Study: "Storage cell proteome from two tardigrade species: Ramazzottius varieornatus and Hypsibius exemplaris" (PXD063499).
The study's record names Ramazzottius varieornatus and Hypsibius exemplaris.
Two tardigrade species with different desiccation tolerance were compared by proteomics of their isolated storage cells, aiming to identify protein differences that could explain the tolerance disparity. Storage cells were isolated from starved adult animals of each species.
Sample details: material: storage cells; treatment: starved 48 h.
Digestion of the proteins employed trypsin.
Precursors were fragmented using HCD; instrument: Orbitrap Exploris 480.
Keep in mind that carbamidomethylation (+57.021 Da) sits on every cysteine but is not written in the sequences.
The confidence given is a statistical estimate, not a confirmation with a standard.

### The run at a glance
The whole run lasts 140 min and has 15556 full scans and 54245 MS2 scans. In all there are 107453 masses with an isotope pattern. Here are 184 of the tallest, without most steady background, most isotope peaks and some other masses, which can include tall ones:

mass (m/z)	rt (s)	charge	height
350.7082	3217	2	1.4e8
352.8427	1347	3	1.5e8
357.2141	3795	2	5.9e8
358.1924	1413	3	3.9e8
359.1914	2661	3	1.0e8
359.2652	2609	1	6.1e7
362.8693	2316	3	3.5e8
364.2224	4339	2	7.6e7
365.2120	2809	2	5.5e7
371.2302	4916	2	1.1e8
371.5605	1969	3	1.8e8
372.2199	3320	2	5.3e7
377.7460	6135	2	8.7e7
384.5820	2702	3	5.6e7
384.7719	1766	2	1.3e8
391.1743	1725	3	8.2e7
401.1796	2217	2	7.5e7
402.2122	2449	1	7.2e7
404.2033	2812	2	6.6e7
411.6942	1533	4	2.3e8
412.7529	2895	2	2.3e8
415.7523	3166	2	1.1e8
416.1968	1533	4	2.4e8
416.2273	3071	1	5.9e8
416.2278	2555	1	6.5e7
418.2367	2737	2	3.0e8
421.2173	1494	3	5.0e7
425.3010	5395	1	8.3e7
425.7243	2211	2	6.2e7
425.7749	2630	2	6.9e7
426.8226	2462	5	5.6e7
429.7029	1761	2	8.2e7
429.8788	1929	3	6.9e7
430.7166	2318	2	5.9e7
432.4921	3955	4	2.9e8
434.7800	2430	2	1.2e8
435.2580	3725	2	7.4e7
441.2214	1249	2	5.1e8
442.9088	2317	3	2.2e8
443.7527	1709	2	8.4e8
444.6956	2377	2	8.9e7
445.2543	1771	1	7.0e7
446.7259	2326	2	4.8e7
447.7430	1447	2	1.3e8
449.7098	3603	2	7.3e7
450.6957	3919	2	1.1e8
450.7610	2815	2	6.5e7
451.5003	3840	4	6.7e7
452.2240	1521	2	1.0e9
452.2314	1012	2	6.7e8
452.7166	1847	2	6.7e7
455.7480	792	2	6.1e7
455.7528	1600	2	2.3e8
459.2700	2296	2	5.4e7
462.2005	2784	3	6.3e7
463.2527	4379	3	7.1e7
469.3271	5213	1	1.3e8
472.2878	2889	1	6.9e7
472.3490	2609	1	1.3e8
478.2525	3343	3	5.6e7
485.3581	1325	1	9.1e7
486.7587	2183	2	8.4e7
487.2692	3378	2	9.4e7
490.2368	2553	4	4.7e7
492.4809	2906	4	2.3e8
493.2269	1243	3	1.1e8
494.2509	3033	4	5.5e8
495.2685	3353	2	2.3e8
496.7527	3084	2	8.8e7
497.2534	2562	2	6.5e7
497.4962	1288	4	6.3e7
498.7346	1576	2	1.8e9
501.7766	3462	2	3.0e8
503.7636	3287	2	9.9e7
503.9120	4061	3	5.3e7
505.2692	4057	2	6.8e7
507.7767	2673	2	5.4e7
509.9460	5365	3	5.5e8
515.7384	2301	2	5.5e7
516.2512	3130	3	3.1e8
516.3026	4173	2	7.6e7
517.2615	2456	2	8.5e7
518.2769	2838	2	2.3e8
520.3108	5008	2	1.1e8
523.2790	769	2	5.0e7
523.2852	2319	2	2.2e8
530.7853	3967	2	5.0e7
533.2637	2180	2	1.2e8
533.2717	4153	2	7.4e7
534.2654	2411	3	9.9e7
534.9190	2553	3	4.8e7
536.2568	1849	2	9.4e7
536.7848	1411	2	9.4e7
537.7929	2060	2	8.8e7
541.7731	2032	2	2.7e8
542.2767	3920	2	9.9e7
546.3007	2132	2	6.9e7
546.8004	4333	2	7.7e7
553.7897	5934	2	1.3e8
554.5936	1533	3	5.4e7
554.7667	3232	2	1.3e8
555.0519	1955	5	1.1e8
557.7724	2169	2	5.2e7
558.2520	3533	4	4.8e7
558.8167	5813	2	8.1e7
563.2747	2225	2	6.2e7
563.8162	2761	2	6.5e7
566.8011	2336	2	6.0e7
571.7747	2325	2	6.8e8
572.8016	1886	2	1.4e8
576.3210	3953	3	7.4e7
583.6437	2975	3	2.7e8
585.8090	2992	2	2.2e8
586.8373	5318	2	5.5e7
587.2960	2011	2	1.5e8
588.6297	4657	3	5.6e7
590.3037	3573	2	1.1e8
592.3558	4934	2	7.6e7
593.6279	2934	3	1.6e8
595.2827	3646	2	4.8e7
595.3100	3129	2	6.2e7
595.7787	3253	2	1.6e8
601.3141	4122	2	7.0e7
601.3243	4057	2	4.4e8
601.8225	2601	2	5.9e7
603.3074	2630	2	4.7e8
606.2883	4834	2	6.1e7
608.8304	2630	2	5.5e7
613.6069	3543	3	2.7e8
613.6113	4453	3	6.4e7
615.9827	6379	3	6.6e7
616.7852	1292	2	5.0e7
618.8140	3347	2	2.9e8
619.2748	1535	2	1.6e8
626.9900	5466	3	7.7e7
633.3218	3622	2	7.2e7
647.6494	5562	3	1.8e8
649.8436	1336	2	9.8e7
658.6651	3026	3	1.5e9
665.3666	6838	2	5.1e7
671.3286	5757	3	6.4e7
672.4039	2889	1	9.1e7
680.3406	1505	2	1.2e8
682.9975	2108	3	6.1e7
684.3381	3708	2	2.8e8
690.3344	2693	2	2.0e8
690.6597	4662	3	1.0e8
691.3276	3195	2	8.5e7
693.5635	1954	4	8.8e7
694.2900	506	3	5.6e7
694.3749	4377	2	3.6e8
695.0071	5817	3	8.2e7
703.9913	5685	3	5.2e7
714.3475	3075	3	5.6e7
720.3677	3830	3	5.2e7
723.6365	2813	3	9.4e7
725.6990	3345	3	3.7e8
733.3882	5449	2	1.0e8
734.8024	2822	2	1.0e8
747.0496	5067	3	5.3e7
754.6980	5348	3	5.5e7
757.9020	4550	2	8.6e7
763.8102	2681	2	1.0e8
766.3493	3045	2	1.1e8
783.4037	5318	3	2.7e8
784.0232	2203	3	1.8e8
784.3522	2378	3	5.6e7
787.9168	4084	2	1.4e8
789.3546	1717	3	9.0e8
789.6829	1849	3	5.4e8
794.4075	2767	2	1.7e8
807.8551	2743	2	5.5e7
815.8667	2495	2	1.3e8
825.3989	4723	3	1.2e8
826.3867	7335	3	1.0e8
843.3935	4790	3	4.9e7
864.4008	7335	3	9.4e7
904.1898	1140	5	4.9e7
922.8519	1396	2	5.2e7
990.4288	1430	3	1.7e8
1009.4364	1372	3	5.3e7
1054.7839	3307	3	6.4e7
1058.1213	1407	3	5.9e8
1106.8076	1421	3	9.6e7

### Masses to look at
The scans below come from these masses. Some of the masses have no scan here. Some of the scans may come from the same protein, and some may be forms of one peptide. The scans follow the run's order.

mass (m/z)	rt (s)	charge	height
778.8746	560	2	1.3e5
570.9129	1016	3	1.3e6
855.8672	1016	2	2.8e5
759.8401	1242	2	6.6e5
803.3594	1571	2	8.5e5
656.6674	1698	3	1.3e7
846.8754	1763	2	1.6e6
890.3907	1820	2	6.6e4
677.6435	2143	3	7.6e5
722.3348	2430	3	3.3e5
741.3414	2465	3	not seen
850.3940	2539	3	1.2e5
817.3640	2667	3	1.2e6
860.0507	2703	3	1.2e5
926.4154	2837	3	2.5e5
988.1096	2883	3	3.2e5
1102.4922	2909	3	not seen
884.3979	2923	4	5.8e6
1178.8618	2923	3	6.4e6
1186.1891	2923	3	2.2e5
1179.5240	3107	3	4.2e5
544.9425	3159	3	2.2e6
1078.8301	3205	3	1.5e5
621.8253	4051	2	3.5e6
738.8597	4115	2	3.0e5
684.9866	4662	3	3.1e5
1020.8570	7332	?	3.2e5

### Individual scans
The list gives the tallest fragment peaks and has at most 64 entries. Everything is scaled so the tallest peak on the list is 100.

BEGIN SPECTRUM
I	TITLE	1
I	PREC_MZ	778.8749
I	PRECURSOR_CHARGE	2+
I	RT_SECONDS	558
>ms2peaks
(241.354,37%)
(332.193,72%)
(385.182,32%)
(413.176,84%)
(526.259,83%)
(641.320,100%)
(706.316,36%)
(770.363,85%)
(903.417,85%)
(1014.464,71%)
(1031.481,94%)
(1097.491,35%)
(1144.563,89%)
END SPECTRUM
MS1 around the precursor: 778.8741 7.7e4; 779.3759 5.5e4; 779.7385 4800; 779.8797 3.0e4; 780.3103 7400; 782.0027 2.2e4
Peak assignments: 332.193 -> y3, 385.182 -> a4, 413.176 -> b4, 526.259 -> b5, 641.320 -> y11 2+, 770.363 -> parent-NH3 2+, 903.417 -> y8, 1031.481 -> y9, 1097.491 -> b10, 1144.563 -> y10
Putative IDs:
1. SSTHLQNSNQQGQK (0.90)

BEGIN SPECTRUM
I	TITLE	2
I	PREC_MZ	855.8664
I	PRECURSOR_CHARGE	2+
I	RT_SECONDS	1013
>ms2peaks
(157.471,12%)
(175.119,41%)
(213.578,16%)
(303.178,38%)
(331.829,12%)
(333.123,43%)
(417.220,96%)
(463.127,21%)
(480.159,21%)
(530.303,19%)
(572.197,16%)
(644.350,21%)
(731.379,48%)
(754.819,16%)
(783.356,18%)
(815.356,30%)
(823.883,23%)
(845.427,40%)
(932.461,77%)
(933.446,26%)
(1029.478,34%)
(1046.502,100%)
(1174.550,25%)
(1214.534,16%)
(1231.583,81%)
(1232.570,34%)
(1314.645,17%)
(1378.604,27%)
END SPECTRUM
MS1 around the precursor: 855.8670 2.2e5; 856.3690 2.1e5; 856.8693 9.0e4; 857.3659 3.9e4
Peak assignments: 175.119 -> y1, 303.178 -> y2, 333.123 -> b3, 417.220 -> y3, 463.127 -> b4-NH3, 480.159 -> b4, 530.303 -> y4, 644.350 -> y5, 731.379 -> y6, 754.819 -> y13-NH3 2+, 845.427 -> y7, 932.461 -> y8, 1029.478 -> y9-NH3, 1046.502 -> y9, 1174.550 -> y10, 1214.534 -> y11-NH3, 1231.583 -> y11, 1378.604 -> y12
Putative IDs:
1. ANM(+15.99)M(+15.99)GQNSNSNINQR (0.99)

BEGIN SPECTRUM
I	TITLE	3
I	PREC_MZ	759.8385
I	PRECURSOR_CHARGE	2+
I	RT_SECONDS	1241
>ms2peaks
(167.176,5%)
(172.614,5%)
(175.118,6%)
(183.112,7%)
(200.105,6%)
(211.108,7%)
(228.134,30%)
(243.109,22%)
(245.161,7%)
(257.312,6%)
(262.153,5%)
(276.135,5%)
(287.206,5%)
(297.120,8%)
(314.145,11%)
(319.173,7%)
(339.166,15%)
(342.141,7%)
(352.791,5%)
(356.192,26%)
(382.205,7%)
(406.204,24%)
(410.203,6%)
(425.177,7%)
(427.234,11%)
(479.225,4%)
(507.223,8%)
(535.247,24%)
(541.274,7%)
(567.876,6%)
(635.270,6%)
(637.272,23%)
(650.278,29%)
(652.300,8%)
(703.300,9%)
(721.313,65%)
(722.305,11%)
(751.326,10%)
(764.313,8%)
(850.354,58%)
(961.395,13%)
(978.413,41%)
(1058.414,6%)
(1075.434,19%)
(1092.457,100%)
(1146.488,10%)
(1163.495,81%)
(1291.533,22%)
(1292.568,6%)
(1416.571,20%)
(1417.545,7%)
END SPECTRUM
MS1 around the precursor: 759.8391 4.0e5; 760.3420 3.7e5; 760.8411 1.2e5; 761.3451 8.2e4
Peak assignments: 175.118 -> y1, 200.105 -> int QA, 211.108 -> b2-NH3, 228.134 -> b2, 243.109 -> int NQ, 262.153 -> y2, 314.145 -> int NQA, 319.173 -> y3, 339.166 -> b3-NH3, 356.192 -> b3, 406.204 -> y4, 410.203 -> b4-NH3, 427.234 -> b4, 535.247 -> y5, 541.274 -> b5, 637.272 -> y12-H2O 2+, 650.278 -> y6, 652.300 -> b6-NH3, 703.300 -> y13 2+, 721.313 -> y7, 751.326 -> parent-NH3 2+, 850.354 -> y8, 961.395 -> y9-NH3, 978.413 -> y9, 1075.434 -> y10-NH3, 1092.457 -> y10, 1163.495 -> y11
Putative IDs:
1. LNQANQEADESGSR (0.90)

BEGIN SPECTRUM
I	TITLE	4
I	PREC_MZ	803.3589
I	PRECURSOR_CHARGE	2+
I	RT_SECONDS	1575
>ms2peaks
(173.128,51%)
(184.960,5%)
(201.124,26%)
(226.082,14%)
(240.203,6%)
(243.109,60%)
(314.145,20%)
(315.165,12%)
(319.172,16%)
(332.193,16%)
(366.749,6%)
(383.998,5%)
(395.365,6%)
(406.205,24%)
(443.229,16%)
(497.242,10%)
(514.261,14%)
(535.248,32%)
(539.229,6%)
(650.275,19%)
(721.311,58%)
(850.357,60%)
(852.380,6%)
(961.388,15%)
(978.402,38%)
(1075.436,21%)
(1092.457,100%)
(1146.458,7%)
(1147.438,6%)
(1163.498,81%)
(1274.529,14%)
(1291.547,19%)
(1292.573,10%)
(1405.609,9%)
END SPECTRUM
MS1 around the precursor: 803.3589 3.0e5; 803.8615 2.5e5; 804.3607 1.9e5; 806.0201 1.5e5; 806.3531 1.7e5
Against scan 3, this peptide measures about 87.04 Da heavier. Recurring here: scan 3's y4, y5, y6, y7, y8, y9, y10 and y11. Moved by the same mass: that scan's b3 to 443.229 (b4 here).
Peak assignments: 173.128 -> a2, 201.124 -> b2, 243.109 -> int NQ, 314.145 -> int NQA, 315.165 -> b3, 319.172 -> y3, 406.205 -> y4, 443.229 -> b4, 497.242 -> b5-NH3, 514.261 -> b5, 535.248 -> y5, 650.275 -> y6, 721.311 -> y7, 850.357 -> y8, 961.388 -> y9-NH3, 978.402 -> y9, 1075.436 -> y10-NH3, 1092.457 -> y10, 1146.458 -> y11-NH3, 1163.498 -> y11, 1274.529 -> y12-NH3, 1291.547 -> y12, 1405.609 -> y13
Putative IDs:
1. SLNQANQEADESGSR (0.99)

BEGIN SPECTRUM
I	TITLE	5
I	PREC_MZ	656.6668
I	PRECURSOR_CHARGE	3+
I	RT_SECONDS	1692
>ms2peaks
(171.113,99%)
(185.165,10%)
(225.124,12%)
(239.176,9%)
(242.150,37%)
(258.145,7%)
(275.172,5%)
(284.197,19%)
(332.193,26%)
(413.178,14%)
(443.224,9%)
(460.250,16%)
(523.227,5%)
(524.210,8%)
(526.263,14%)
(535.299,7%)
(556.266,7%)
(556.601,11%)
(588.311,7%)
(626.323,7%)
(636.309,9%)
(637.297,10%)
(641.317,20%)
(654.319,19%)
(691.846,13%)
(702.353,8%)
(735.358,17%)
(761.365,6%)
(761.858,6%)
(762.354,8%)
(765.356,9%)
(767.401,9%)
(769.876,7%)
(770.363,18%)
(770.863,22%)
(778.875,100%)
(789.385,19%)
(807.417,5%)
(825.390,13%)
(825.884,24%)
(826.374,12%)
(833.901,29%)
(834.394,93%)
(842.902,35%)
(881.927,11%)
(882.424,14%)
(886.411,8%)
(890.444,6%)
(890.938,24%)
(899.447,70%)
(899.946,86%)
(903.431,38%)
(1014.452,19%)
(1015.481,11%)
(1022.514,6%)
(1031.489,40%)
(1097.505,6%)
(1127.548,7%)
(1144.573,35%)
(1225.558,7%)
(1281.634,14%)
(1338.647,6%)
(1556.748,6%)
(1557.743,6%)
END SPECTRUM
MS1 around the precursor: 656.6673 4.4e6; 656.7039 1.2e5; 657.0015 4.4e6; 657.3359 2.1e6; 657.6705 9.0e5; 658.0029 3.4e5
Against scan 1, this peptide measures about 411.24 Da heavier. Shared peaks include scan 1's y3, y8, y9, y10 and y11 2+.
Peak assignments: 171.113 -> b2, 242.150 -> int LQ, 258.145 -> y2-NH3, 275.172 -> y2, 284.197 -> b3, 332.193 -> y3, 413.178 -> int SSTH, 443.224 -> y4-NH3, 460.250 -> y4, 588.311 -> y5, 641.317 -> y11 2+, 691.846 -> y12 2+, 702.353 -> y6, 735.358 -> y13 2+, 769.876 -> y14-H2O 2+, 770.363 -> y14-NH3 2+, 770.863 -> y14-NH3 2+ isotope, 778.875 -> y14 2+, 789.385 -> y7, 833.901 -> y15-H2O 2+, 834.394 -> y15-NH3 2+, 842.902 -> y15 2+, 890.444 -> y16-H2O 2+, 890.938 -> y16-NH3 2+, 899.447 -> y16 2+, 899.946 -> y16 2+ isotope, 903.431 -> y8, 1014.452 -> y9-NH3, 1031.489 -> y9, 1127.548 -> y10-NH3, 1144.573 -> y10, 1281.634 -> y11, 1556.748 -> y14, 1557.743 -> y14 isotope
Putative IDs:
1. AVLQSSTHLQNSNQQGQK (0.99)

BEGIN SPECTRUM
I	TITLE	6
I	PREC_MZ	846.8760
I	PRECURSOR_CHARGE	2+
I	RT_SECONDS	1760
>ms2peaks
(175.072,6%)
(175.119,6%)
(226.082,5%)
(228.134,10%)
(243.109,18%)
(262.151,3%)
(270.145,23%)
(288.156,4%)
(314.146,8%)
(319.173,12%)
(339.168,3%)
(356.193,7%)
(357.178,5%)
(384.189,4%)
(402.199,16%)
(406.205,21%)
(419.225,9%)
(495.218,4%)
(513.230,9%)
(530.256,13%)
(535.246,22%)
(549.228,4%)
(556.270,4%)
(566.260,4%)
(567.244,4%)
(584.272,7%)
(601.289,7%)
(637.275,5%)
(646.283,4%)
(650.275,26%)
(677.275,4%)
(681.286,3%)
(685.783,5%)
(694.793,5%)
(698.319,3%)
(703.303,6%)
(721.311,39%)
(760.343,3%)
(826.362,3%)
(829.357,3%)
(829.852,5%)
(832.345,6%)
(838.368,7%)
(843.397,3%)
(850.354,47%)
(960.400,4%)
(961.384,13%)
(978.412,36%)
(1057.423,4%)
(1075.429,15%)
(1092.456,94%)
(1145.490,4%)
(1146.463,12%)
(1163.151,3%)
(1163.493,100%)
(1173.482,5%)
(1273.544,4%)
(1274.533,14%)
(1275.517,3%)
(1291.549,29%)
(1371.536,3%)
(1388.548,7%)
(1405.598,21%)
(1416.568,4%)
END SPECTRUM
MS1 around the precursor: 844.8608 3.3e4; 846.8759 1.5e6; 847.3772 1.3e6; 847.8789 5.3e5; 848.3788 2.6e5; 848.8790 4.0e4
Compared with scan 4, this peptide measures about 87.03 Da heavier. The peaks in common include that scan's y6, y7, y8, y9, y10, y11, y12 and y13. Moved by the same mass: scan 4's b2 to 288.156 (b3 here), b3 to 402.199 (b4 here), b4 to 530.256 (b5 here), b5 to 601.289 (b6 here).
Peak assignments: 175.072 -> b2, 175.119 -> y1, 228.134 -> int LN, 243.109 -> int NQ, 262.151 -> y2, 270.145 -> b3-H2O, 288.156 -> b3, 314.146 -> int NQA, 319.173 -> y3, 356.193 -> int LNQ, 384.189 -> b4-H2O, 402.199 -> b4, 406.205 -> y4, 513.230 -> b5-NH3, 530.256 -> b5, 535.246 -> y5, 584.272 -> b6-NH3, 601.289 -> b6, 637.275 -> y12-H2O 2+, 646.283 -> y12 2+, 650.275 -> y6, 694.793 -> y13-NH3 2+, 703.303 -> y13 2+, 721.311 -> y7, 826.362 -> b8-NH3, 832.345 -> y8-H2O, 838.368 -> parent-NH3 2+, 843.397 -> b8, 850.354 -> y8, 960.400 -> y9-H2O, 961.384 -> y9-NH3, 978.412 -> y9, 1075.429 -> y10-NH3, 1092.456 -> y10, 1145.490 -> y11-H2O, 1146.463 -> y11-NH3, 1163.493 -> y11, 1273.544 -> y12-H2O, 1274.533 -> y12-NH3, 1291.549 -> y12, 1405.598 -> y13
Putative IDs:
1. SSLNQANQEADESGSR (0.99)

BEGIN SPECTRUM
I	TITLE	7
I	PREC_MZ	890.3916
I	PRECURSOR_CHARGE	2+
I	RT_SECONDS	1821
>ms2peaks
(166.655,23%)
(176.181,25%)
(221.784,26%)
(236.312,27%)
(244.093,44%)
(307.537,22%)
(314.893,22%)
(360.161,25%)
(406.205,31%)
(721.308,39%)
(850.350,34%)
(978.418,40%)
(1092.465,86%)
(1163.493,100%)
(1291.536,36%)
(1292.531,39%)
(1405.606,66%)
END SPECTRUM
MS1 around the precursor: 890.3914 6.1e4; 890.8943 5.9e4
Compared with scan 6, the neutral mass is about 87.03 Da heavier. Shared peaks include that scan's y4, y7, y8, y9, y10, y11, y12 and y13.
Peak assignments: 244.093 -> b3-H2O, 406.205 -> y4, 721.308 -> y7, 850.350 -> y8, 978.418 -> y9, 1092.465 -> y10, 1163.493 -> y11, 1291.536 -> y12, 1292.531 -> y12 isotope, 1405.606 -> y13
Putative IDs:
1. SSSLNQANQEADESGSR (0.99)

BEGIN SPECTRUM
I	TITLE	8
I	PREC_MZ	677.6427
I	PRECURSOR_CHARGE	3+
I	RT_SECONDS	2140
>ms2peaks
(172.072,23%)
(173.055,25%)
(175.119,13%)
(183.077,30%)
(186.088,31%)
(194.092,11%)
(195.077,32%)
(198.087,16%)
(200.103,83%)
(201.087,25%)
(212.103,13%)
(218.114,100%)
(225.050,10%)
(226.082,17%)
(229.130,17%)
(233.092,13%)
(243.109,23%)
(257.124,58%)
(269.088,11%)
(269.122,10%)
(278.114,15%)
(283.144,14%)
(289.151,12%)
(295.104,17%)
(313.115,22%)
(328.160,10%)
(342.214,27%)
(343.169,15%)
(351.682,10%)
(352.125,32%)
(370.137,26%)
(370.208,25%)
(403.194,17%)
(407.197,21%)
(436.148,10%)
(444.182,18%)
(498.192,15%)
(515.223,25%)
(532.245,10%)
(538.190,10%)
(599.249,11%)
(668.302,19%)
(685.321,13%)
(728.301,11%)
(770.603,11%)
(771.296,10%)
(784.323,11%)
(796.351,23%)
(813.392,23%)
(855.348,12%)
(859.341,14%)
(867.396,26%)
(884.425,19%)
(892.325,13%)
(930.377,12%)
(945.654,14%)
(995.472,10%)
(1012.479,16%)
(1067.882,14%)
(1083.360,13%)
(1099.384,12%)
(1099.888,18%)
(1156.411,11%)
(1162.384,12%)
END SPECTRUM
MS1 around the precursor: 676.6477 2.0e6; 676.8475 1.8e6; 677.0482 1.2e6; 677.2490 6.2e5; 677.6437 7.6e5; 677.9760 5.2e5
Peak assignments: 183.077 -> b2-NH3, 186.088 -> int QG, 200.103 -> b2, 201.087 -> y2-NH3, 218.114 -> y2, 229.130 -> a3, 243.109 -> int NQ, 257.124 -> b3, 289.151 -> y3, 328.160 -> y4-H2O, 342.214 -> a4, 370.208 -> b4, 403.194 -> y5, 444.182 -> int SNNQ, 668.302 -> b7-NH3, 685.321 -> b7, 796.351 -> b8-NH3, 813.392 -> b8, 867.396 -> b9-NH3, 884.425 -> b9, 1012.479 -> b10
Putative IDs:
1. AQGISNNQAQGTEGSNAGGAAQ (0.90)

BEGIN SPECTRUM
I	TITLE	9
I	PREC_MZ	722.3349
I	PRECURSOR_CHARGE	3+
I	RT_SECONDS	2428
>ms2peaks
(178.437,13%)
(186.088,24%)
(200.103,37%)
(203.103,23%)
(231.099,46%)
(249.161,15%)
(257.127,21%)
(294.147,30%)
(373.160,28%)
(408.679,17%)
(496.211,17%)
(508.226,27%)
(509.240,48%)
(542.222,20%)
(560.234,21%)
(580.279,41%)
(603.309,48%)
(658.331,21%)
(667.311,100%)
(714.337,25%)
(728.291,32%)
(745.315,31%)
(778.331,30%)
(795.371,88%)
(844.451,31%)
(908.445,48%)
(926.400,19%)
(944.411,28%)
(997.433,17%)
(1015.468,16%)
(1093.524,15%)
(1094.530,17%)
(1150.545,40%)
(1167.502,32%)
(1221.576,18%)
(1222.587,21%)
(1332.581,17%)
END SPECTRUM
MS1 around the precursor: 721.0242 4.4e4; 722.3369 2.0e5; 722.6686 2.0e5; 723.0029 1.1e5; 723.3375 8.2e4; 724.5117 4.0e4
Peak assignments: 186.088 -> int NA, 200.103 -> int AQ, 203.103 -> a2, 231.099 -> b2, 257.127 -> int QAG, 294.147 -> y2, 509.240 -> y4, 542.222 -> b6-H2O, 560.234 -> b6, 580.279 -> y5, 603.309 -> y6-CH4SO, 667.311 -> y6, 728.291 -> b9-NH3, 745.315 -> b9, 795.371 -> y7, 844.451 -> y8-CH4SO, 908.445 -> y8, 926.400 -> b11-H2O, 944.411 -> b11, 997.433 -> b12-H2O
Putative IDs:
1. TEGSNAGGAAQAGGQLQSASQM(+15.99)K (0.99)

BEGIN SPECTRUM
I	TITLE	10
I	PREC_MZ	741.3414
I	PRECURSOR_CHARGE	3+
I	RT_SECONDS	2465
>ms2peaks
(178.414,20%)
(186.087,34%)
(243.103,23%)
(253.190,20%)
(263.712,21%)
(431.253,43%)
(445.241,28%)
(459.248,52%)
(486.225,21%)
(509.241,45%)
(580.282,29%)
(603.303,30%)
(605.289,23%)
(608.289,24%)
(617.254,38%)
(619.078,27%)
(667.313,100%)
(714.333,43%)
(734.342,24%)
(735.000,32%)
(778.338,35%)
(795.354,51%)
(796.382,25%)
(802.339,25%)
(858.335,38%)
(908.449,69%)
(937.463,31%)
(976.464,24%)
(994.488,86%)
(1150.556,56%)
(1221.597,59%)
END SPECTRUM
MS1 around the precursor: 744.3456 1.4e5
Relative to scan 9, this peptide measures about 57.02 Da heavier. Shared peaks include that scan's y4, y5, y6 and y8. Moved by the same mass: scan 9's b6 to 617.254 (b7 here), b9 to 802.339 (b10 here).
Peak assignments: 186.087 -> int NA, 445.241 -> y4-CH4SO, 509.241 -> y4, 580.282 -> y5, 617.254 -> b7, 667.313 -> y6, 778.338 -> y7-NH3, 802.339 -> b10, 908.449 -> y8, 1150.556 -> y11, 1221.597 -> y12
Putative IDs:
1. GTEGSNAGGAAQAGGQLQSASQM(+15.99)K (0.90)

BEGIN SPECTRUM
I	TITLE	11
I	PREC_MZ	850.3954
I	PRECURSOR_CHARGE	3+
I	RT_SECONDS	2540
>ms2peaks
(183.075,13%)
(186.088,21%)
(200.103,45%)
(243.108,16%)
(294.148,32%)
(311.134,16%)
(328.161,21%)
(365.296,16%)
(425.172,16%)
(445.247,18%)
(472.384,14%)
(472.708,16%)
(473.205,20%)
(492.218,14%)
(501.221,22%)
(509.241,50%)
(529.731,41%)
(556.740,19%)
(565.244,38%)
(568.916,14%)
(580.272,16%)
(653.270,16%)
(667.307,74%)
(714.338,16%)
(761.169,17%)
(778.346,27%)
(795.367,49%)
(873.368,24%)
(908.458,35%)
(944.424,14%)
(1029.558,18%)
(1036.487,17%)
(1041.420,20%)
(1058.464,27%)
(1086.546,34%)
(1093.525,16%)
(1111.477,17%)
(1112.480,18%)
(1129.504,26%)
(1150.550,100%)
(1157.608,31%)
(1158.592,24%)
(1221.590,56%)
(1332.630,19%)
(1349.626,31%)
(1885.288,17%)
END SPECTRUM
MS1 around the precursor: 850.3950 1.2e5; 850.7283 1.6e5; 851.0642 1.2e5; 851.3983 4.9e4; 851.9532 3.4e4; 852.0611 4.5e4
Relative to scan 10, this peptide measures about 327.16 Da heavier. The peaks in common include that scan's y4, y5, y6, y8, y11 and y12. Moved by the same mass: scan 10's b10 to 1129.504 (b13 here).
Peak assignments: 183.075 -> b2-NH3, 186.088 -> int QG, 200.103 -> b2, 243.108 -> int NAG, 294.148 -> y2, 311.134 -> b3-NH3, 328.161 -> b3, 492.218 -> y4-NH3, 509.241 -> y4, 580.272 -> y5, 667.307 -> y6, 778.346 -> y7-NH3, 795.367 -> y7, 873.368 -> b9, 908.458 -> y8, 1041.420 -> b12-NH3, 1058.464 -> b12, 1086.546 -> y11-CH4SO, 1093.525 -> y10, 1111.477 -> b13-H2O, 1112.480 -> b13-H2O isotope, 1129.504 -> b13, 1150.550 -> y11, 1221.590 -> y12, 1332.630 -> y13-NH3, 1349.626 -> y13
Putative IDs:
1. QAQGTEGSNAGGAAQAGGQLQSASQM(+15.99)K (0.99)

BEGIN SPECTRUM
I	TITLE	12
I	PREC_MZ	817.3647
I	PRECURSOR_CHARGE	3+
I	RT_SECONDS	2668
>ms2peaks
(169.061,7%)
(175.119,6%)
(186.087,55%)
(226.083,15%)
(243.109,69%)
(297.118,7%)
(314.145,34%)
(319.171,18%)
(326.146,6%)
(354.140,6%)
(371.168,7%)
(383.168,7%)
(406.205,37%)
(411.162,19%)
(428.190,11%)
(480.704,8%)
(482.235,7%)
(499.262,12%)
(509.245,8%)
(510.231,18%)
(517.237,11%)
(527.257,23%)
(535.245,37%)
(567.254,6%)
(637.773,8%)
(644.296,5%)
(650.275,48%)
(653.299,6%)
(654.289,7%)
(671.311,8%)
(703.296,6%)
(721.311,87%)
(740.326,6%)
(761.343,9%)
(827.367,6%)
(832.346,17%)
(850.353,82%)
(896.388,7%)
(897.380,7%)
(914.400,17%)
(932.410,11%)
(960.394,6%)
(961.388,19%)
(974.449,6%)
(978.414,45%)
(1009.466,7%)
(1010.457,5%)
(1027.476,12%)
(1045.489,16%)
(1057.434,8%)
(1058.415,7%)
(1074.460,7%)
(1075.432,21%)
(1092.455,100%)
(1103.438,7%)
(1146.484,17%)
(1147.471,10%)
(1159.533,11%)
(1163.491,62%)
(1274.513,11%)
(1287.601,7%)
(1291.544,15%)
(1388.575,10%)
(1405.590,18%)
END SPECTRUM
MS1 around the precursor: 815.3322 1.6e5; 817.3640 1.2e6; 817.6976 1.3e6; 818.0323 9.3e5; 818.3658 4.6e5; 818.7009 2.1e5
Against scan 7, the neutral mass is about 670.30 Da heavier. The peaks in common include that scan's y4, y7, y8, y9, y10, y11, y12 and y13.
Peak assignments: 169.061 -> b2-NH3, 175.119 -> y1, 186.087 -> b2, 226.083 -> b3-NH3, 243.109 -> b3, 297.118 -> b4-NH3, 314.145 -> b4, 319.171 -> y3, 354.140 -> b5-NH3, 371.168 -> b5, 406.205 -> y4, 411.162 -> b6-NH3, 428.190 -> b6, 480.704 -> y9-H2O 2+, 499.262 -> a7, 509.245 -> b7-H2O, 510.231 -> b7-NH3, 517.237 -> y5-H2O, 527.257 -> b7, 535.245 -> y5, 567.254 -> b8-NH3, 637.773 -> y12-NH3 2+, 650.275 -> y6, 653.299 -> b9-H2O, 654.289 -> b9-NH3, 671.311 -> b9, 703.296 -> y13 2+, 721.311 -> y7, 740.326 -> b10-H2O, 827.367 -> b11-H2O, 832.346 -> y8-H2O, 850.353 -> y8, 914.400 -> b12-H2O, 932.410 -> b12, 960.394 -> y9-H2O, 961.388 -> y9-NH3, 978.414 -> y9, 1027.476 -> b13-H2O, 1045.489 -> b13, 1075.432 -> y10-NH3, 1092.455 -> y10, 1159.533 -> b14, 1163.491 -> y11, 1274.513 -> y12-NH3, 1287.601 -> b15, 1291.544 -> y12, 1388.575 -> y13-NH3, 1405.590 -> y13
Putative IDs:
1. NAGAGGVGSSSSLNQANQEADESGSR (0.99)

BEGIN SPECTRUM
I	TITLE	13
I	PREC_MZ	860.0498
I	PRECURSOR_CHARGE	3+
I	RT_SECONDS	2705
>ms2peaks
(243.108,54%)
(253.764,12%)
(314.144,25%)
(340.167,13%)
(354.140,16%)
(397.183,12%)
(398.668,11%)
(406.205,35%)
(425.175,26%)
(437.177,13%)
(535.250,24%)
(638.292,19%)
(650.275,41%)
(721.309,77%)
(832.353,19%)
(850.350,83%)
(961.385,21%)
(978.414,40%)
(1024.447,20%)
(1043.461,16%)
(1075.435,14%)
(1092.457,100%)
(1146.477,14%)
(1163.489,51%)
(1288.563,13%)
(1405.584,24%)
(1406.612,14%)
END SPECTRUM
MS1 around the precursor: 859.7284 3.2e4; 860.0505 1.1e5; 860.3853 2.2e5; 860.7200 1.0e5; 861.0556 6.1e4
Against scan 12, this peptide measures about 128.06 Da heavier. Shared peaks include that scan's y5, y6, y7, y8, y9, y10, y11 and y13. Shifted by that mass: that scan's b2 to 314.144 (b4 here).
Peak assignments: 243.108 -> b3, 314.144 -> b4, 354.140 -> b5-NH3, 406.205 -> y4, 425.175 -> b6-NH3, 535.250 -> y5, 638.292 -> b9-NH3, 650.275 -> y6, 721.309 -> y7, 832.353 -> y8-H2O, 850.350 -> y8, 961.385 -> y9-NH3, 978.414 -> y9, 1075.435 -> y10-NH3, 1092.457 -> y10, 1146.477 -> y11-NH3, 1163.489 -> y11, 1405.584 -> y13
Putative IDs:
1. AGNAGAGGVGSSSSLNQANQEADESGSR (0.90)

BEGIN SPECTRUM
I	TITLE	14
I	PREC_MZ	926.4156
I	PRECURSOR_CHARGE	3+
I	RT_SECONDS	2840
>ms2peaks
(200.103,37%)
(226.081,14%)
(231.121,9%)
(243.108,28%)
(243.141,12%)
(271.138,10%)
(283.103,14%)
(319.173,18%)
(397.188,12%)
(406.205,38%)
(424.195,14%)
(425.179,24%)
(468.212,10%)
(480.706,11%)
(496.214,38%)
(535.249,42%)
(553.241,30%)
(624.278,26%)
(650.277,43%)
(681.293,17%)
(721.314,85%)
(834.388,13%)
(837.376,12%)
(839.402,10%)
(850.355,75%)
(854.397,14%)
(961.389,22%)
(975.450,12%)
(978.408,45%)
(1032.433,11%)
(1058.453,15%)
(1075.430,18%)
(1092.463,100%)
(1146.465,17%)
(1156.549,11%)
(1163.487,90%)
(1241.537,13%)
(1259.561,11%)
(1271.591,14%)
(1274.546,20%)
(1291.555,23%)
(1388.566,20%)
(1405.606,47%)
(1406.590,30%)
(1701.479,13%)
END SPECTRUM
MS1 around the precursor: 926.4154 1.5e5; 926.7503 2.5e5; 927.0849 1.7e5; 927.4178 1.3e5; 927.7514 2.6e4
Compared with scan 13, this peptide measures about 199.10 Da heavier. Shared peaks include that scan's y5, y6, y7, y8, y9, y10, y11 and y13.
Peak assignments: 200.103 -> b3, 243.108 -> int NQ, 271.138 -> b4, 319.173 -> y3, 406.205 -> y4, 424.195 -> b6-H2O, 425.179 -> b6-NH3, 480.706 -> y9-H2O 2+, 496.214 -> b7-NH3, 535.249 -> y5, 553.241 -> b8-NH3, 624.278 -> b9-NH3, 650.277 -> y6, 681.293 -> b10-NH3, 721.314 -> y7, 837.376 -> b12-NH3, 850.355 -> y8, 854.397 -> b12, 961.389 -> y9-NH3, 978.408 -> y9, 1075.430 -> y10-NH3, 1092.463 -> y10, 1146.465 -> y11-NH3, 1163.487 -> y11, 1241.537 -> b17-H2O, 1259.561 -> b17, 1274.546 -> y12-NH3, 1291.555 -> y12, 1388.566 -> y13-NH3, 1405.606 -> y13
Putative IDs:
1. GAAAGNAGAGGVGSSSSLNQANQEADESGSR (0.99)

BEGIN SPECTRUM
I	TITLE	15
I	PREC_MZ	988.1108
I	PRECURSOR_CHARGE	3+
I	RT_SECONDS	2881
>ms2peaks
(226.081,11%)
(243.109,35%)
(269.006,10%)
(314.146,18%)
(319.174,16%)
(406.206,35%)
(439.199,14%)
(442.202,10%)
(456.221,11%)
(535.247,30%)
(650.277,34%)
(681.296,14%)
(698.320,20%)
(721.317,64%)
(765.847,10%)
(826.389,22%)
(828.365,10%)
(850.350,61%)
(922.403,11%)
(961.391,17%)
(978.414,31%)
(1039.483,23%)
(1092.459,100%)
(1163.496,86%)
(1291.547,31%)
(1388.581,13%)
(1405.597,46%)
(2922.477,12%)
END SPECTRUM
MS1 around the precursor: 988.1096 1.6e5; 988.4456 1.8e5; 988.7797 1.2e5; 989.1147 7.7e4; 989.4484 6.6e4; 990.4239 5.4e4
Against scan 14, the neutral mass is about 185.09 Da heavier. The peaks in common include scan 14's y6, y7, y8, y9, y10, y11, y12 and y13. Moved by the same mass: that scan's b4 to 456.221 (b6 here), b12 to 1039.483 (b14 here).
Peak assignments: 226.081 -> b3-NH3, 243.109 -> b3, 314.146 -> b4, 319.174 -> y3, 406.206 -> y4, 439.199 -> b6-NH3, 442.202 -> int QANQ, 456.221 -> b6, 535.247 -> y5, 650.277 -> y6, 681.296 -> b9-NH3, 698.320 -> b9, 721.317 -> y7, 826.389 -> b11, 850.350 -> y8, 922.403 -> b13-H2O, 961.391 -> y9-NH3, 978.414 -> y9, 1039.483 -> b14, 1092.459 -> y10, 1163.496 -> y11, 1291.547 -> y12, 1388.581 -> y13-NH3, 1405.597 -> y13
Putative IDs:
1. GQGAAAGNAGAGGVGSSSSLNQANQEADESGSR (0.99)

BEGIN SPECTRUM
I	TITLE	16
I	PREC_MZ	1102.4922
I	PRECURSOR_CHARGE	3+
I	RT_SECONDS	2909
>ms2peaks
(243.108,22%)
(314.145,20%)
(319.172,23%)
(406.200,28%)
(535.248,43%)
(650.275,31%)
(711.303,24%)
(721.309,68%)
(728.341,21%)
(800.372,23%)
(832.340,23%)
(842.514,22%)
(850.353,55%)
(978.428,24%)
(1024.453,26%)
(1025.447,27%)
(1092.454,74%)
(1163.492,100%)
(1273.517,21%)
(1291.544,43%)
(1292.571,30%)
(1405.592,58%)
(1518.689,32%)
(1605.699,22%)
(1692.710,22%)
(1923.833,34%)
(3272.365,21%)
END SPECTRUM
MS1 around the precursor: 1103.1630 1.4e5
Relative to scan 15, this peptide measures about 343.14 Da heavier. The peaks in common include that scan's y6, y7, y8, y9, y10, y11, y12 and y13.
Peak assignments: 243.108 -> int NQ, 314.145 -> int QGQ, 319.172 -> y3, 406.200 -> y4, 535.248 -> y5, 650.275 -> y6, 711.303 -> b8-NH3, 721.309 -> y7, 728.341 -> b8, 832.340 -> y8-H2O, 850.353 -> y8, 978.428 -> y9, 1024.453 -> b12-NH3, 1092.454 -> y10, 1163.492 -> y11, 1273.517 -> y12-H2O, 1291.544 -> y12, 1405.592 -> y13, 1518.689 -> y14, 1605.699 -> y15, 1692.710 -> y16, 1923.833 -> y19
Putative IDs:
1. QSQGQGAAAGNAGAGGVGSSSSLNQANQEADESGSR (0.90)

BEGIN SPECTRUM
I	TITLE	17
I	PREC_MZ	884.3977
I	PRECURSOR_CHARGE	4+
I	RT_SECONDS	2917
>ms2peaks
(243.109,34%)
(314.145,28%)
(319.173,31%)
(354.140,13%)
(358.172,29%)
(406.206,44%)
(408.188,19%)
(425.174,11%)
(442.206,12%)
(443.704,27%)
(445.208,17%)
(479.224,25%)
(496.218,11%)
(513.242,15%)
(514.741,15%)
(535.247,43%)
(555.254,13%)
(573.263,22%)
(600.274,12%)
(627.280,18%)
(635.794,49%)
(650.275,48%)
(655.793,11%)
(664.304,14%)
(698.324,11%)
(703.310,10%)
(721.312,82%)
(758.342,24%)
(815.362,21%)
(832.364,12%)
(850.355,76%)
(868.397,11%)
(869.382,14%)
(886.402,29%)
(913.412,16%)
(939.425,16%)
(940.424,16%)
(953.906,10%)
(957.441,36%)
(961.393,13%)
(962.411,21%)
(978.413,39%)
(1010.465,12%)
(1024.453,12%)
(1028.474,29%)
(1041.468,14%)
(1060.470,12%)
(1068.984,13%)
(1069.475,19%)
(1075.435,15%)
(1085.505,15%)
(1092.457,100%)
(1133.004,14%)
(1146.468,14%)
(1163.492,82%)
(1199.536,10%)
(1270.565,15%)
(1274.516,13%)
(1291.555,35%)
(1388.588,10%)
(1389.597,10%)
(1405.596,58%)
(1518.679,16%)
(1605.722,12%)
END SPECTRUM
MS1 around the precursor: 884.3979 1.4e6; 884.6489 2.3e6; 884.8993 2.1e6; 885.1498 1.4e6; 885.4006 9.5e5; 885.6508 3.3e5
Compared with scan 16, the neutral mass is about 229.11 Da heavier. Recurring here: that scan's y8, y9, y10, y11, y12, y13, y14 and y15. Moved by the same mass: that scan's b8 to 957.441 (b10 here).
Peak assignments: 243.109 -> int NQ, 314.145 -> int QGQ, 319.173 -> y3, 358.172 -> b3, 406.206 -> y4, 442.206 -> int QANQ, 445.208 -> b4, 535.247 -> y5, 555.254 -> b5-H2O, 573.263 -> b5, 650.275 -> y6, 721.312 -> y7, 758.342 -> b7, 815.362 -> b8, 850.355 -> y8, 868.397 -> b9-H2O, 869.382 -> b9-NH3, 886.402 -> b9, 939.425 -> b10-H2O, 940.424 -> b10-NH3, 953.906 -> y19-NH3 2+, 957.441 -> b10, 961.393 -> y9-NH3, 962.411 -> y19 2+, 978.413 -> y9, 1010.465 -> b11-H2O, 1028.474 -> b11, 1060.470 -> y22-NH3 2+, 1068.984 -> y22 2+, 1075.435 -> y10-NH3, 1085.505 -> b12, 1092.457 -> y10, 1133.004 -> y24 2+, 1146.468 -> y11-NH3, 1163.492 -> y11, 1199.536 -> b13, 1270.565 -> b14, 1274.516 -> y12-NH3, 1291.555 -> y12, 1405.596 -> y13, 1518.679 -> y14, 1605.722 -> y15
Putative IDs:
1. TQQSQGQGAAAGNAGAGGVGSSSSLNQANQEADESGSR (0.99)

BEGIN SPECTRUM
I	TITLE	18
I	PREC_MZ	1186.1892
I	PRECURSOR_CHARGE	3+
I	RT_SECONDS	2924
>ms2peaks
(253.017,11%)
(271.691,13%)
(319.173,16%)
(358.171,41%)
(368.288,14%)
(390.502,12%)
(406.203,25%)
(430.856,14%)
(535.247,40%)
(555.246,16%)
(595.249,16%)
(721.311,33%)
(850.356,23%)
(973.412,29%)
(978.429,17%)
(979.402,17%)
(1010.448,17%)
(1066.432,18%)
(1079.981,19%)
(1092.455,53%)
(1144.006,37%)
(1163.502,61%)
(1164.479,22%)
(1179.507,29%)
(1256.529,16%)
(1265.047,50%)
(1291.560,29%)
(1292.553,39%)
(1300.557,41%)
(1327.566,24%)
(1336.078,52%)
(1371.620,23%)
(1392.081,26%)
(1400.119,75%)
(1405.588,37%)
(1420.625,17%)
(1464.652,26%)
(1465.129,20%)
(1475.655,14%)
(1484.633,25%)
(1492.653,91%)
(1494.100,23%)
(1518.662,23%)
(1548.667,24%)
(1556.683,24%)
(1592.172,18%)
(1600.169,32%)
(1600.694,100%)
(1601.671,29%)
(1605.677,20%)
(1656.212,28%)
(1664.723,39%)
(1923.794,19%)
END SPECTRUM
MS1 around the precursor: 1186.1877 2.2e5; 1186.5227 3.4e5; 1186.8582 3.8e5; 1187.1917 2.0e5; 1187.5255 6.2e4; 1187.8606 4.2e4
Peak assignments: -
Putative IDs: no peptide assigned

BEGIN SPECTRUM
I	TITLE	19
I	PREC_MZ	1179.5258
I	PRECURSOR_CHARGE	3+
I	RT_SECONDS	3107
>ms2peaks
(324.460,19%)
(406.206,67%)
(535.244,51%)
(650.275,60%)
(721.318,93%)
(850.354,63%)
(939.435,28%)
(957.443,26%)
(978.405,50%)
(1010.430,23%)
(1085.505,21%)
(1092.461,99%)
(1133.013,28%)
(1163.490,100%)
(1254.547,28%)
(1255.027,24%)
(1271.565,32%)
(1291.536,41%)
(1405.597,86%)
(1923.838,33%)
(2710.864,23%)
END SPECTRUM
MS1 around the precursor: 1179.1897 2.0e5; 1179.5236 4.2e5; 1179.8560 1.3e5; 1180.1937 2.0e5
Peak assignments: 406.206 -> y4, 535.244 -> y5, 650.275 -> y6, 721.318 -> y7, 850.354 -> y8, 939.435 -> b10-H2O, 957.443 -> b10, 978.405 -> y9, 1085.505 -> b12, 1092.461 -> y10, 1133.013 -> y24 2+, 1163.490 -> y11, 1254.547 -> y27 2+, 1271.565 -> b14, 1291.536 -> y12, 1405.597 -> y13, 1923.838 -> y19
Putative IDs:
1. TQQSQGQGAAAGN(+0.98)AGAGGVGSSSSLNQANQEADESGSR as its M+1 isotope (0.90)

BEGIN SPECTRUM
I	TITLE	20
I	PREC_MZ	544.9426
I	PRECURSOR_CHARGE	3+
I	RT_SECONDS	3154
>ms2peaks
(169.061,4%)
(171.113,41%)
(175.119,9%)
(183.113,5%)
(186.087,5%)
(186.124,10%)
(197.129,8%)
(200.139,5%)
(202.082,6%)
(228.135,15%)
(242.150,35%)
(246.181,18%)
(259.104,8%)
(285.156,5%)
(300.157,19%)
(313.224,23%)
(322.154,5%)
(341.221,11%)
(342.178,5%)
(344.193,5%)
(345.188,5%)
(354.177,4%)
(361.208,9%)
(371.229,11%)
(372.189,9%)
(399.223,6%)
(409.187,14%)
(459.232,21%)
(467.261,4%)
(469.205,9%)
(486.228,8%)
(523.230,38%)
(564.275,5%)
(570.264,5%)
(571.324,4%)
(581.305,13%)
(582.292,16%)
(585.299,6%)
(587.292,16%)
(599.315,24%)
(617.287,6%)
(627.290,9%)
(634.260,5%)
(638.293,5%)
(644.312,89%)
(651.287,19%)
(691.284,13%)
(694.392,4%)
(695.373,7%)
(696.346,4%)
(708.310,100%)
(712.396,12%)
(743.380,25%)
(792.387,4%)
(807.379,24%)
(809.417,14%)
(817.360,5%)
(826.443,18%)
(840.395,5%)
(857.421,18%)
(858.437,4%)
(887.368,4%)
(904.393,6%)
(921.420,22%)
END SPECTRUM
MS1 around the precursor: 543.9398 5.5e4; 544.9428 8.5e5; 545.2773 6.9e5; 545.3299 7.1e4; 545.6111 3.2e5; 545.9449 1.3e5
Peak assignments: 171.113 -> b2, 175.119 -> y1, 186.087 -> int GQ, 200.139 -> int NL-CO, 202.082 -> int SN, 228.135 -> int NL, 242.150 -> b3, 259.104 -> int GSN, 285.156 -> int VGQ, 313.224 -> a4, 322.154 -> y2, 341.221 -> b4, 342.178 -> int NLN, 345.188 -> y3-CH4SO, 372.189 -> int GSNL, 409.187 -> y3, 459.232 -> y4-CH4SO, 467.261 -> b6-H2O, 523.230 -> y4, 571.324 -> a7, 581.305 -> b7-H2O, 582.292 -> b7-NH3, 587.292 -> y5-CH4SO, 599.315 -> b7, 634.260 -> y5-NH3, 638.293 -> y12-NH3 2+, 644.312 -> y6-CH4SO, 651.287 -> y5, 691.284 -> y6-NH3, 694.392 -> b8-H2O, 695.373 -> b8-NH3, 708.310 -> y6, 712.396 -> b8, 743.380 -> y7-CH4SO, 807.379 -> y7, 809.417 -> b9-NH3, 826.443 -> b9, 857.421 -> y8-CH4SO, 904.393 -> y8-NH3, 921.420 -> y8
Putative IDs:
1. LGAVGSNLNVGQNSM(+15.99)R (0.99)

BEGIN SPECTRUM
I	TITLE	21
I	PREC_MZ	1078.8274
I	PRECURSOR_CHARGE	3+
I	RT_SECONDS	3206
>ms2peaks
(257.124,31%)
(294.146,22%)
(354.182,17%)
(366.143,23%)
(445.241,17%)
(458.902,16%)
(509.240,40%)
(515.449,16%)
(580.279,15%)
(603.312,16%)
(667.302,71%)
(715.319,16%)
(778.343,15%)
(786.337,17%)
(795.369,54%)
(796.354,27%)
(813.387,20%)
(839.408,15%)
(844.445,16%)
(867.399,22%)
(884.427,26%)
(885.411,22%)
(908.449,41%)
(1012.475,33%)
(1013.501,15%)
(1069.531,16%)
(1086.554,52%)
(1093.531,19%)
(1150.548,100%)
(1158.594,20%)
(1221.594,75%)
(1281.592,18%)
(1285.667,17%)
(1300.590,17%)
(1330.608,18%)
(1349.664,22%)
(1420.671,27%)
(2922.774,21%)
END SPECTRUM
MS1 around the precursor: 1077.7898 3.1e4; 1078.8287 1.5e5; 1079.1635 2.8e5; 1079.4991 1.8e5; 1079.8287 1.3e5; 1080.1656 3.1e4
Compared with scan 11, the neutral mass is about 685.30 Da heavier. Recurring here: that scan's y4, y5, y6, y7, y8, y10, y11 and y12.
Peak assignments: 257.124 -> b3, 294.146 -> y2, 445.241 -> y4-CH4SO, 509.240 -> y4, 580.279 -> y5, 603.312 -> y6-CH4SO, 667.302 -> y6, 778.343 -> y7-NH3, 795.369 -> y7, 796.354 -> b8-NH3, 813.387 -> b8, 867.399 -> b9-NH3, 884.427 -> b9, 908.449 -> y8, 1012.475 -> b10, 1086.554 -> y11-CH4SO, 1093.531 -> y10, 1150.548 -> y11, 1221.594 -> y12, 1281.592 -> b13-H2O, 1349.664 -> y13, 1420.671 -> y14
Putative IDs:
1. AQGISNNQAQGTEGSN(+0.98)AGGAAQAGGQLQSASQM(+15.99)K (0.85)

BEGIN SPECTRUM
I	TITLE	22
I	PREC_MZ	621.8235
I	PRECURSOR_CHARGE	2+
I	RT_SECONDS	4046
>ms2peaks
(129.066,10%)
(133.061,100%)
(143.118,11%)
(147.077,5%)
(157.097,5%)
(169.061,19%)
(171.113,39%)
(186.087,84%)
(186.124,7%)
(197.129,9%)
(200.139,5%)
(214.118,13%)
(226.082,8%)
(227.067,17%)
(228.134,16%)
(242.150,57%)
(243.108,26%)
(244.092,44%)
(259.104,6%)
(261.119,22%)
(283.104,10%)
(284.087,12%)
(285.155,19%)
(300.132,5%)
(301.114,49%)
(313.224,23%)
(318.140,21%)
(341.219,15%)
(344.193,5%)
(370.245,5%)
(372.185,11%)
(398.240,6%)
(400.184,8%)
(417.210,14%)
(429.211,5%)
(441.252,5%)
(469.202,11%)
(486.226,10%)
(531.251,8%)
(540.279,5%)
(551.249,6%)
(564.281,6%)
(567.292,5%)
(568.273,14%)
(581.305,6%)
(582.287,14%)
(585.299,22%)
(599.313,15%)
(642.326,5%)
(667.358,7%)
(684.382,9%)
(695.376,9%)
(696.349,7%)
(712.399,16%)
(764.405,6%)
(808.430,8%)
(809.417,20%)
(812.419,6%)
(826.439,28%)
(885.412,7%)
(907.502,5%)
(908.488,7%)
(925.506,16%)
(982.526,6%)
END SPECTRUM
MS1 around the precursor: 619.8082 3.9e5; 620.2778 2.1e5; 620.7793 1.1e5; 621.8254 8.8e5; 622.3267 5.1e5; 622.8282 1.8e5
Against scan 20, the neutral mass is about 390.17 Da lighter. Shared peaks include that scan's b2, b3, b4, b7, b8 and b9. Moved by the same mass: scan 20's y4 to 133.061 (y1 here), y5 to 261.119 (y2 here), y6 to 318.140 (y3 here), y7 to 417.210 (y4 here), y8 to 531.251 (y5 here).
Peak assignments: 129.066 -> int GA, 133.061 -> y1, 143.118 -> a2, 157.097 -> int VG, 171.113 -> b2, 186.087 -> int GQ, 186.124 -> int NV-CO, 200.139 -> int NL-CO, 214.118 -> int NV, 228.134 -> int NL, 242.150 -> b3, 243.108 -> y2-H2O, 244.092 -> y2-NH3, 259.104 -> int GSN, 261.119 -> y2, 285.155 -> int VGQ, 300.132 -> y3-H2O, 301.114 -> y3-NH3, 313.224 -> a4, 318.140 -> y3, 341.219 -> b4, 370.245 -> a5, 372.185 -> int GSNL, 398.240 -> b5, 400.184 -> y4-NH3, 417.210 -> y4, 429.211 -> int SNLN, 531.251 -> y5, 581.305 -> b7-H2O, 582.287 -> b7-NH3, 599.313 -> b7, 695.376 -> b8-NH3, 712.399 -> b8, 808.430 -> b9-H2O, 809.417 -> b9-NH3, 826.439 -> b9, 885.412 -> y9-NH3, 907.502 -> b10-H2O, 908.488 -> b10-NH3, 925.506 -> b10, 982.526 -> b11
Putative IDs:
1. LGAVGSNLNVGQN (0.99)

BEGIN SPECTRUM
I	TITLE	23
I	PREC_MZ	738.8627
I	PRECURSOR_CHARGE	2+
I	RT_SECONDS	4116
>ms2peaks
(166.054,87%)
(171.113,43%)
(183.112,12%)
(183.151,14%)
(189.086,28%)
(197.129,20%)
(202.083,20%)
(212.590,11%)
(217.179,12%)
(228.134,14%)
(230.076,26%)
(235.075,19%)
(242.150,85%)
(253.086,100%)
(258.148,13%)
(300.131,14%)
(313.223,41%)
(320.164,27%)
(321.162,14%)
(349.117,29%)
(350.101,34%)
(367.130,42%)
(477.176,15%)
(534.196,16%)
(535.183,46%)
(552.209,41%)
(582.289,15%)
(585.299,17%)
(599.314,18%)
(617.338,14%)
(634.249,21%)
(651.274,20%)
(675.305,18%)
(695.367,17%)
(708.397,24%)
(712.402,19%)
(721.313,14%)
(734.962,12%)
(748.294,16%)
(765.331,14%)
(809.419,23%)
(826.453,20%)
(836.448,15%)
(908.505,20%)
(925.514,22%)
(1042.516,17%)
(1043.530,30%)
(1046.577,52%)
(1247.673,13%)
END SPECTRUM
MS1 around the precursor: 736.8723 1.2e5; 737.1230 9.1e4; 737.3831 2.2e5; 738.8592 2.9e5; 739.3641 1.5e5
Against scan 20, this peptide measures about 156.10 Da lighter. The peaks in common include scan 20's b2, b3, b7, b8 and b9. Moved by the same mass: scan 20's y2 to 166.054 (y1 here), y3 to 253.086 (y2 here), y4 to 367.130 (y3 here), y6 to 552.209 (y5 here), y7 to 651.274 (y6 here).
Peak assignments: 166.054 -> y1, 171.113 -> b2, 189.086 -> y2-CH4SO, 202.083 -> int SN, 228.134 -> int NL, 235.075 -> y2-H2O, 242.150 -> b3, 253.086 -> y2, 300.131 -> int GQN, 349.117 -> y3-H2O, 350.101 -> y3-NH3, 367.130 -> y3, 477.176 -> y4-H2O, 534.196 -> y5-H2O, 535.183 -> y5-NH3, 552.209 -> y5, 582.289 -> b7-NH3, 599.314 -> b7, 634.249 -> y6-NH3, 651.274 -> y6, 695.367 -> b8-NH3, 712.402 -> b8, 748.294 -> y7-NH3, 765.331 -> y7, 809.419 -> b9-NH3, 826.453 -> b9, 925.514 -> b10
Putative IDs:
1. LGAVGSNLNVGQNSM(+15.99) (0.99)

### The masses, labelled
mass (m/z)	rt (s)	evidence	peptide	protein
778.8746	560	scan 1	SSTHLQNSNQQGQK	Uncharacterized protein (A0A1D1VF63)
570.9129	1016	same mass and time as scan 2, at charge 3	ANM(+15.99)M(+15.99)GQNSNSNINQR	Uncharacterized protein (A0A1D1VF63)
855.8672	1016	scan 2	ANM(+15.99)M(+15.99)GQNSNSNINQR	Uncharacterized protein (A0A1D1VF63)
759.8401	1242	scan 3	LNQANQEADESGSR	Uncharacterized protein (A0A1D1VF63)
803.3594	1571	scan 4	SLNQANQEADESGSR	Uncharacterized protein (A0A1D1VF63)
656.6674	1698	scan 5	AVLQSSTHLQNSNQQGQK	Uncharacterized protein (A0A1D1VF63)
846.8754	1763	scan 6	SSLNQANQEADESGSR	Uncharacterized protein (A0A1D1VF63)
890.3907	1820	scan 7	SSSLNQANQEADESGSR	Uncharacterized protein (A0A1D1VF63)
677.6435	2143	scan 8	AQGISNNQAQGTEGSNAGGAAQ	Uncharacterized protein (A0A1D1VF63)
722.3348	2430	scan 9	TEGSNAGGAAQAGGQLQSASQM(+15.99)K	Uncharacterized protein (A0A1D1VF63)
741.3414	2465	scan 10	GTEGSNAGGAAQAGGQLQSASQM(+15.99)K	Uncharacterized protein (A0A1D1VF63)
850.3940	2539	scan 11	QAQGTEGSNAGGAAQAGGQLQSASQM(+15.99)K	Uncharacterized protein (A0A1D1VF63)
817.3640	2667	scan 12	NAGAGGVGSSSSLNQANQEADESGSR	Uncharacterized protein (A0A1D1VF63)
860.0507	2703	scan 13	AGNAGAGGVGSSSSLNQANQEADESGSR	Uncharacterized protein (A0A1D1VF63)
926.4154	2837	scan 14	GAAAGNAGAGGVGSSSSLNQANQEADESGSR	Uncharacterized protein (A0A1D1VF63)
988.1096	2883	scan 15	GQGAAAGNAGAGGVGSSSSLNQANQEADESGSR	Uncharacterized protein (A0A1D1VF63)
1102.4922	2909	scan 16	QSQGQGAAAGNAGAGGVGSSSSLNQANQEADESGSR	Uncharacterized protein (A0A1D1VF63)
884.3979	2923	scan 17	TQQSQGQGAAAGNAGAGGVGSSSSLNQANQEADESGSR	Uncharacterized protein (A0A1D1VF63)
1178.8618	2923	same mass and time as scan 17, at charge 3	TQQSQGQGAAAGNAGAGGVGSSSSLNQANQEADESGSR	Uncharacterized protein (A0A1D1VF63)
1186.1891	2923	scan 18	unassigned	-
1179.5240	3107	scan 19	TQQSQGQGAAAGN(+0.98)AGAGGVGSSSSLNQANQEADESGSR as its M+1 isotope	Uncharacterized protein (A0A1D1VF63)
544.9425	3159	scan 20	LGAVGSNLNVGQNSM(+15.99)R	Uncharacterized protein (A0A1D1VF63)
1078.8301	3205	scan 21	AQGISNNQAQGTEGSN(+0.98)AGGAAQAGGQLQSASQM(+15.99)K	Uncharacterized protein (A0A1D1VF63)
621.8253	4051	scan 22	LGAVGSNLNVGQN	Uncharacterized protein (A0A1D1VF63)
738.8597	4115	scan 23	LGAVGSNLNVGQNSM(+15.99)	Uncharacterized protein (A0A1D1VF63)
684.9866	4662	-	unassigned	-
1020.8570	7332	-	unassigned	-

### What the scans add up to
- Scans 1, 2, 3, 4, 5, 6, 7, 8, 9, 10, 11, 12, 13, 14, 15, 16, 17, 19, 20, 21, 22 and 23: 21 peptides of Uncharacterized protein (RvY_08490-2, A0A1D1VF63). These scans cover residues 18-138 of its 392 residues.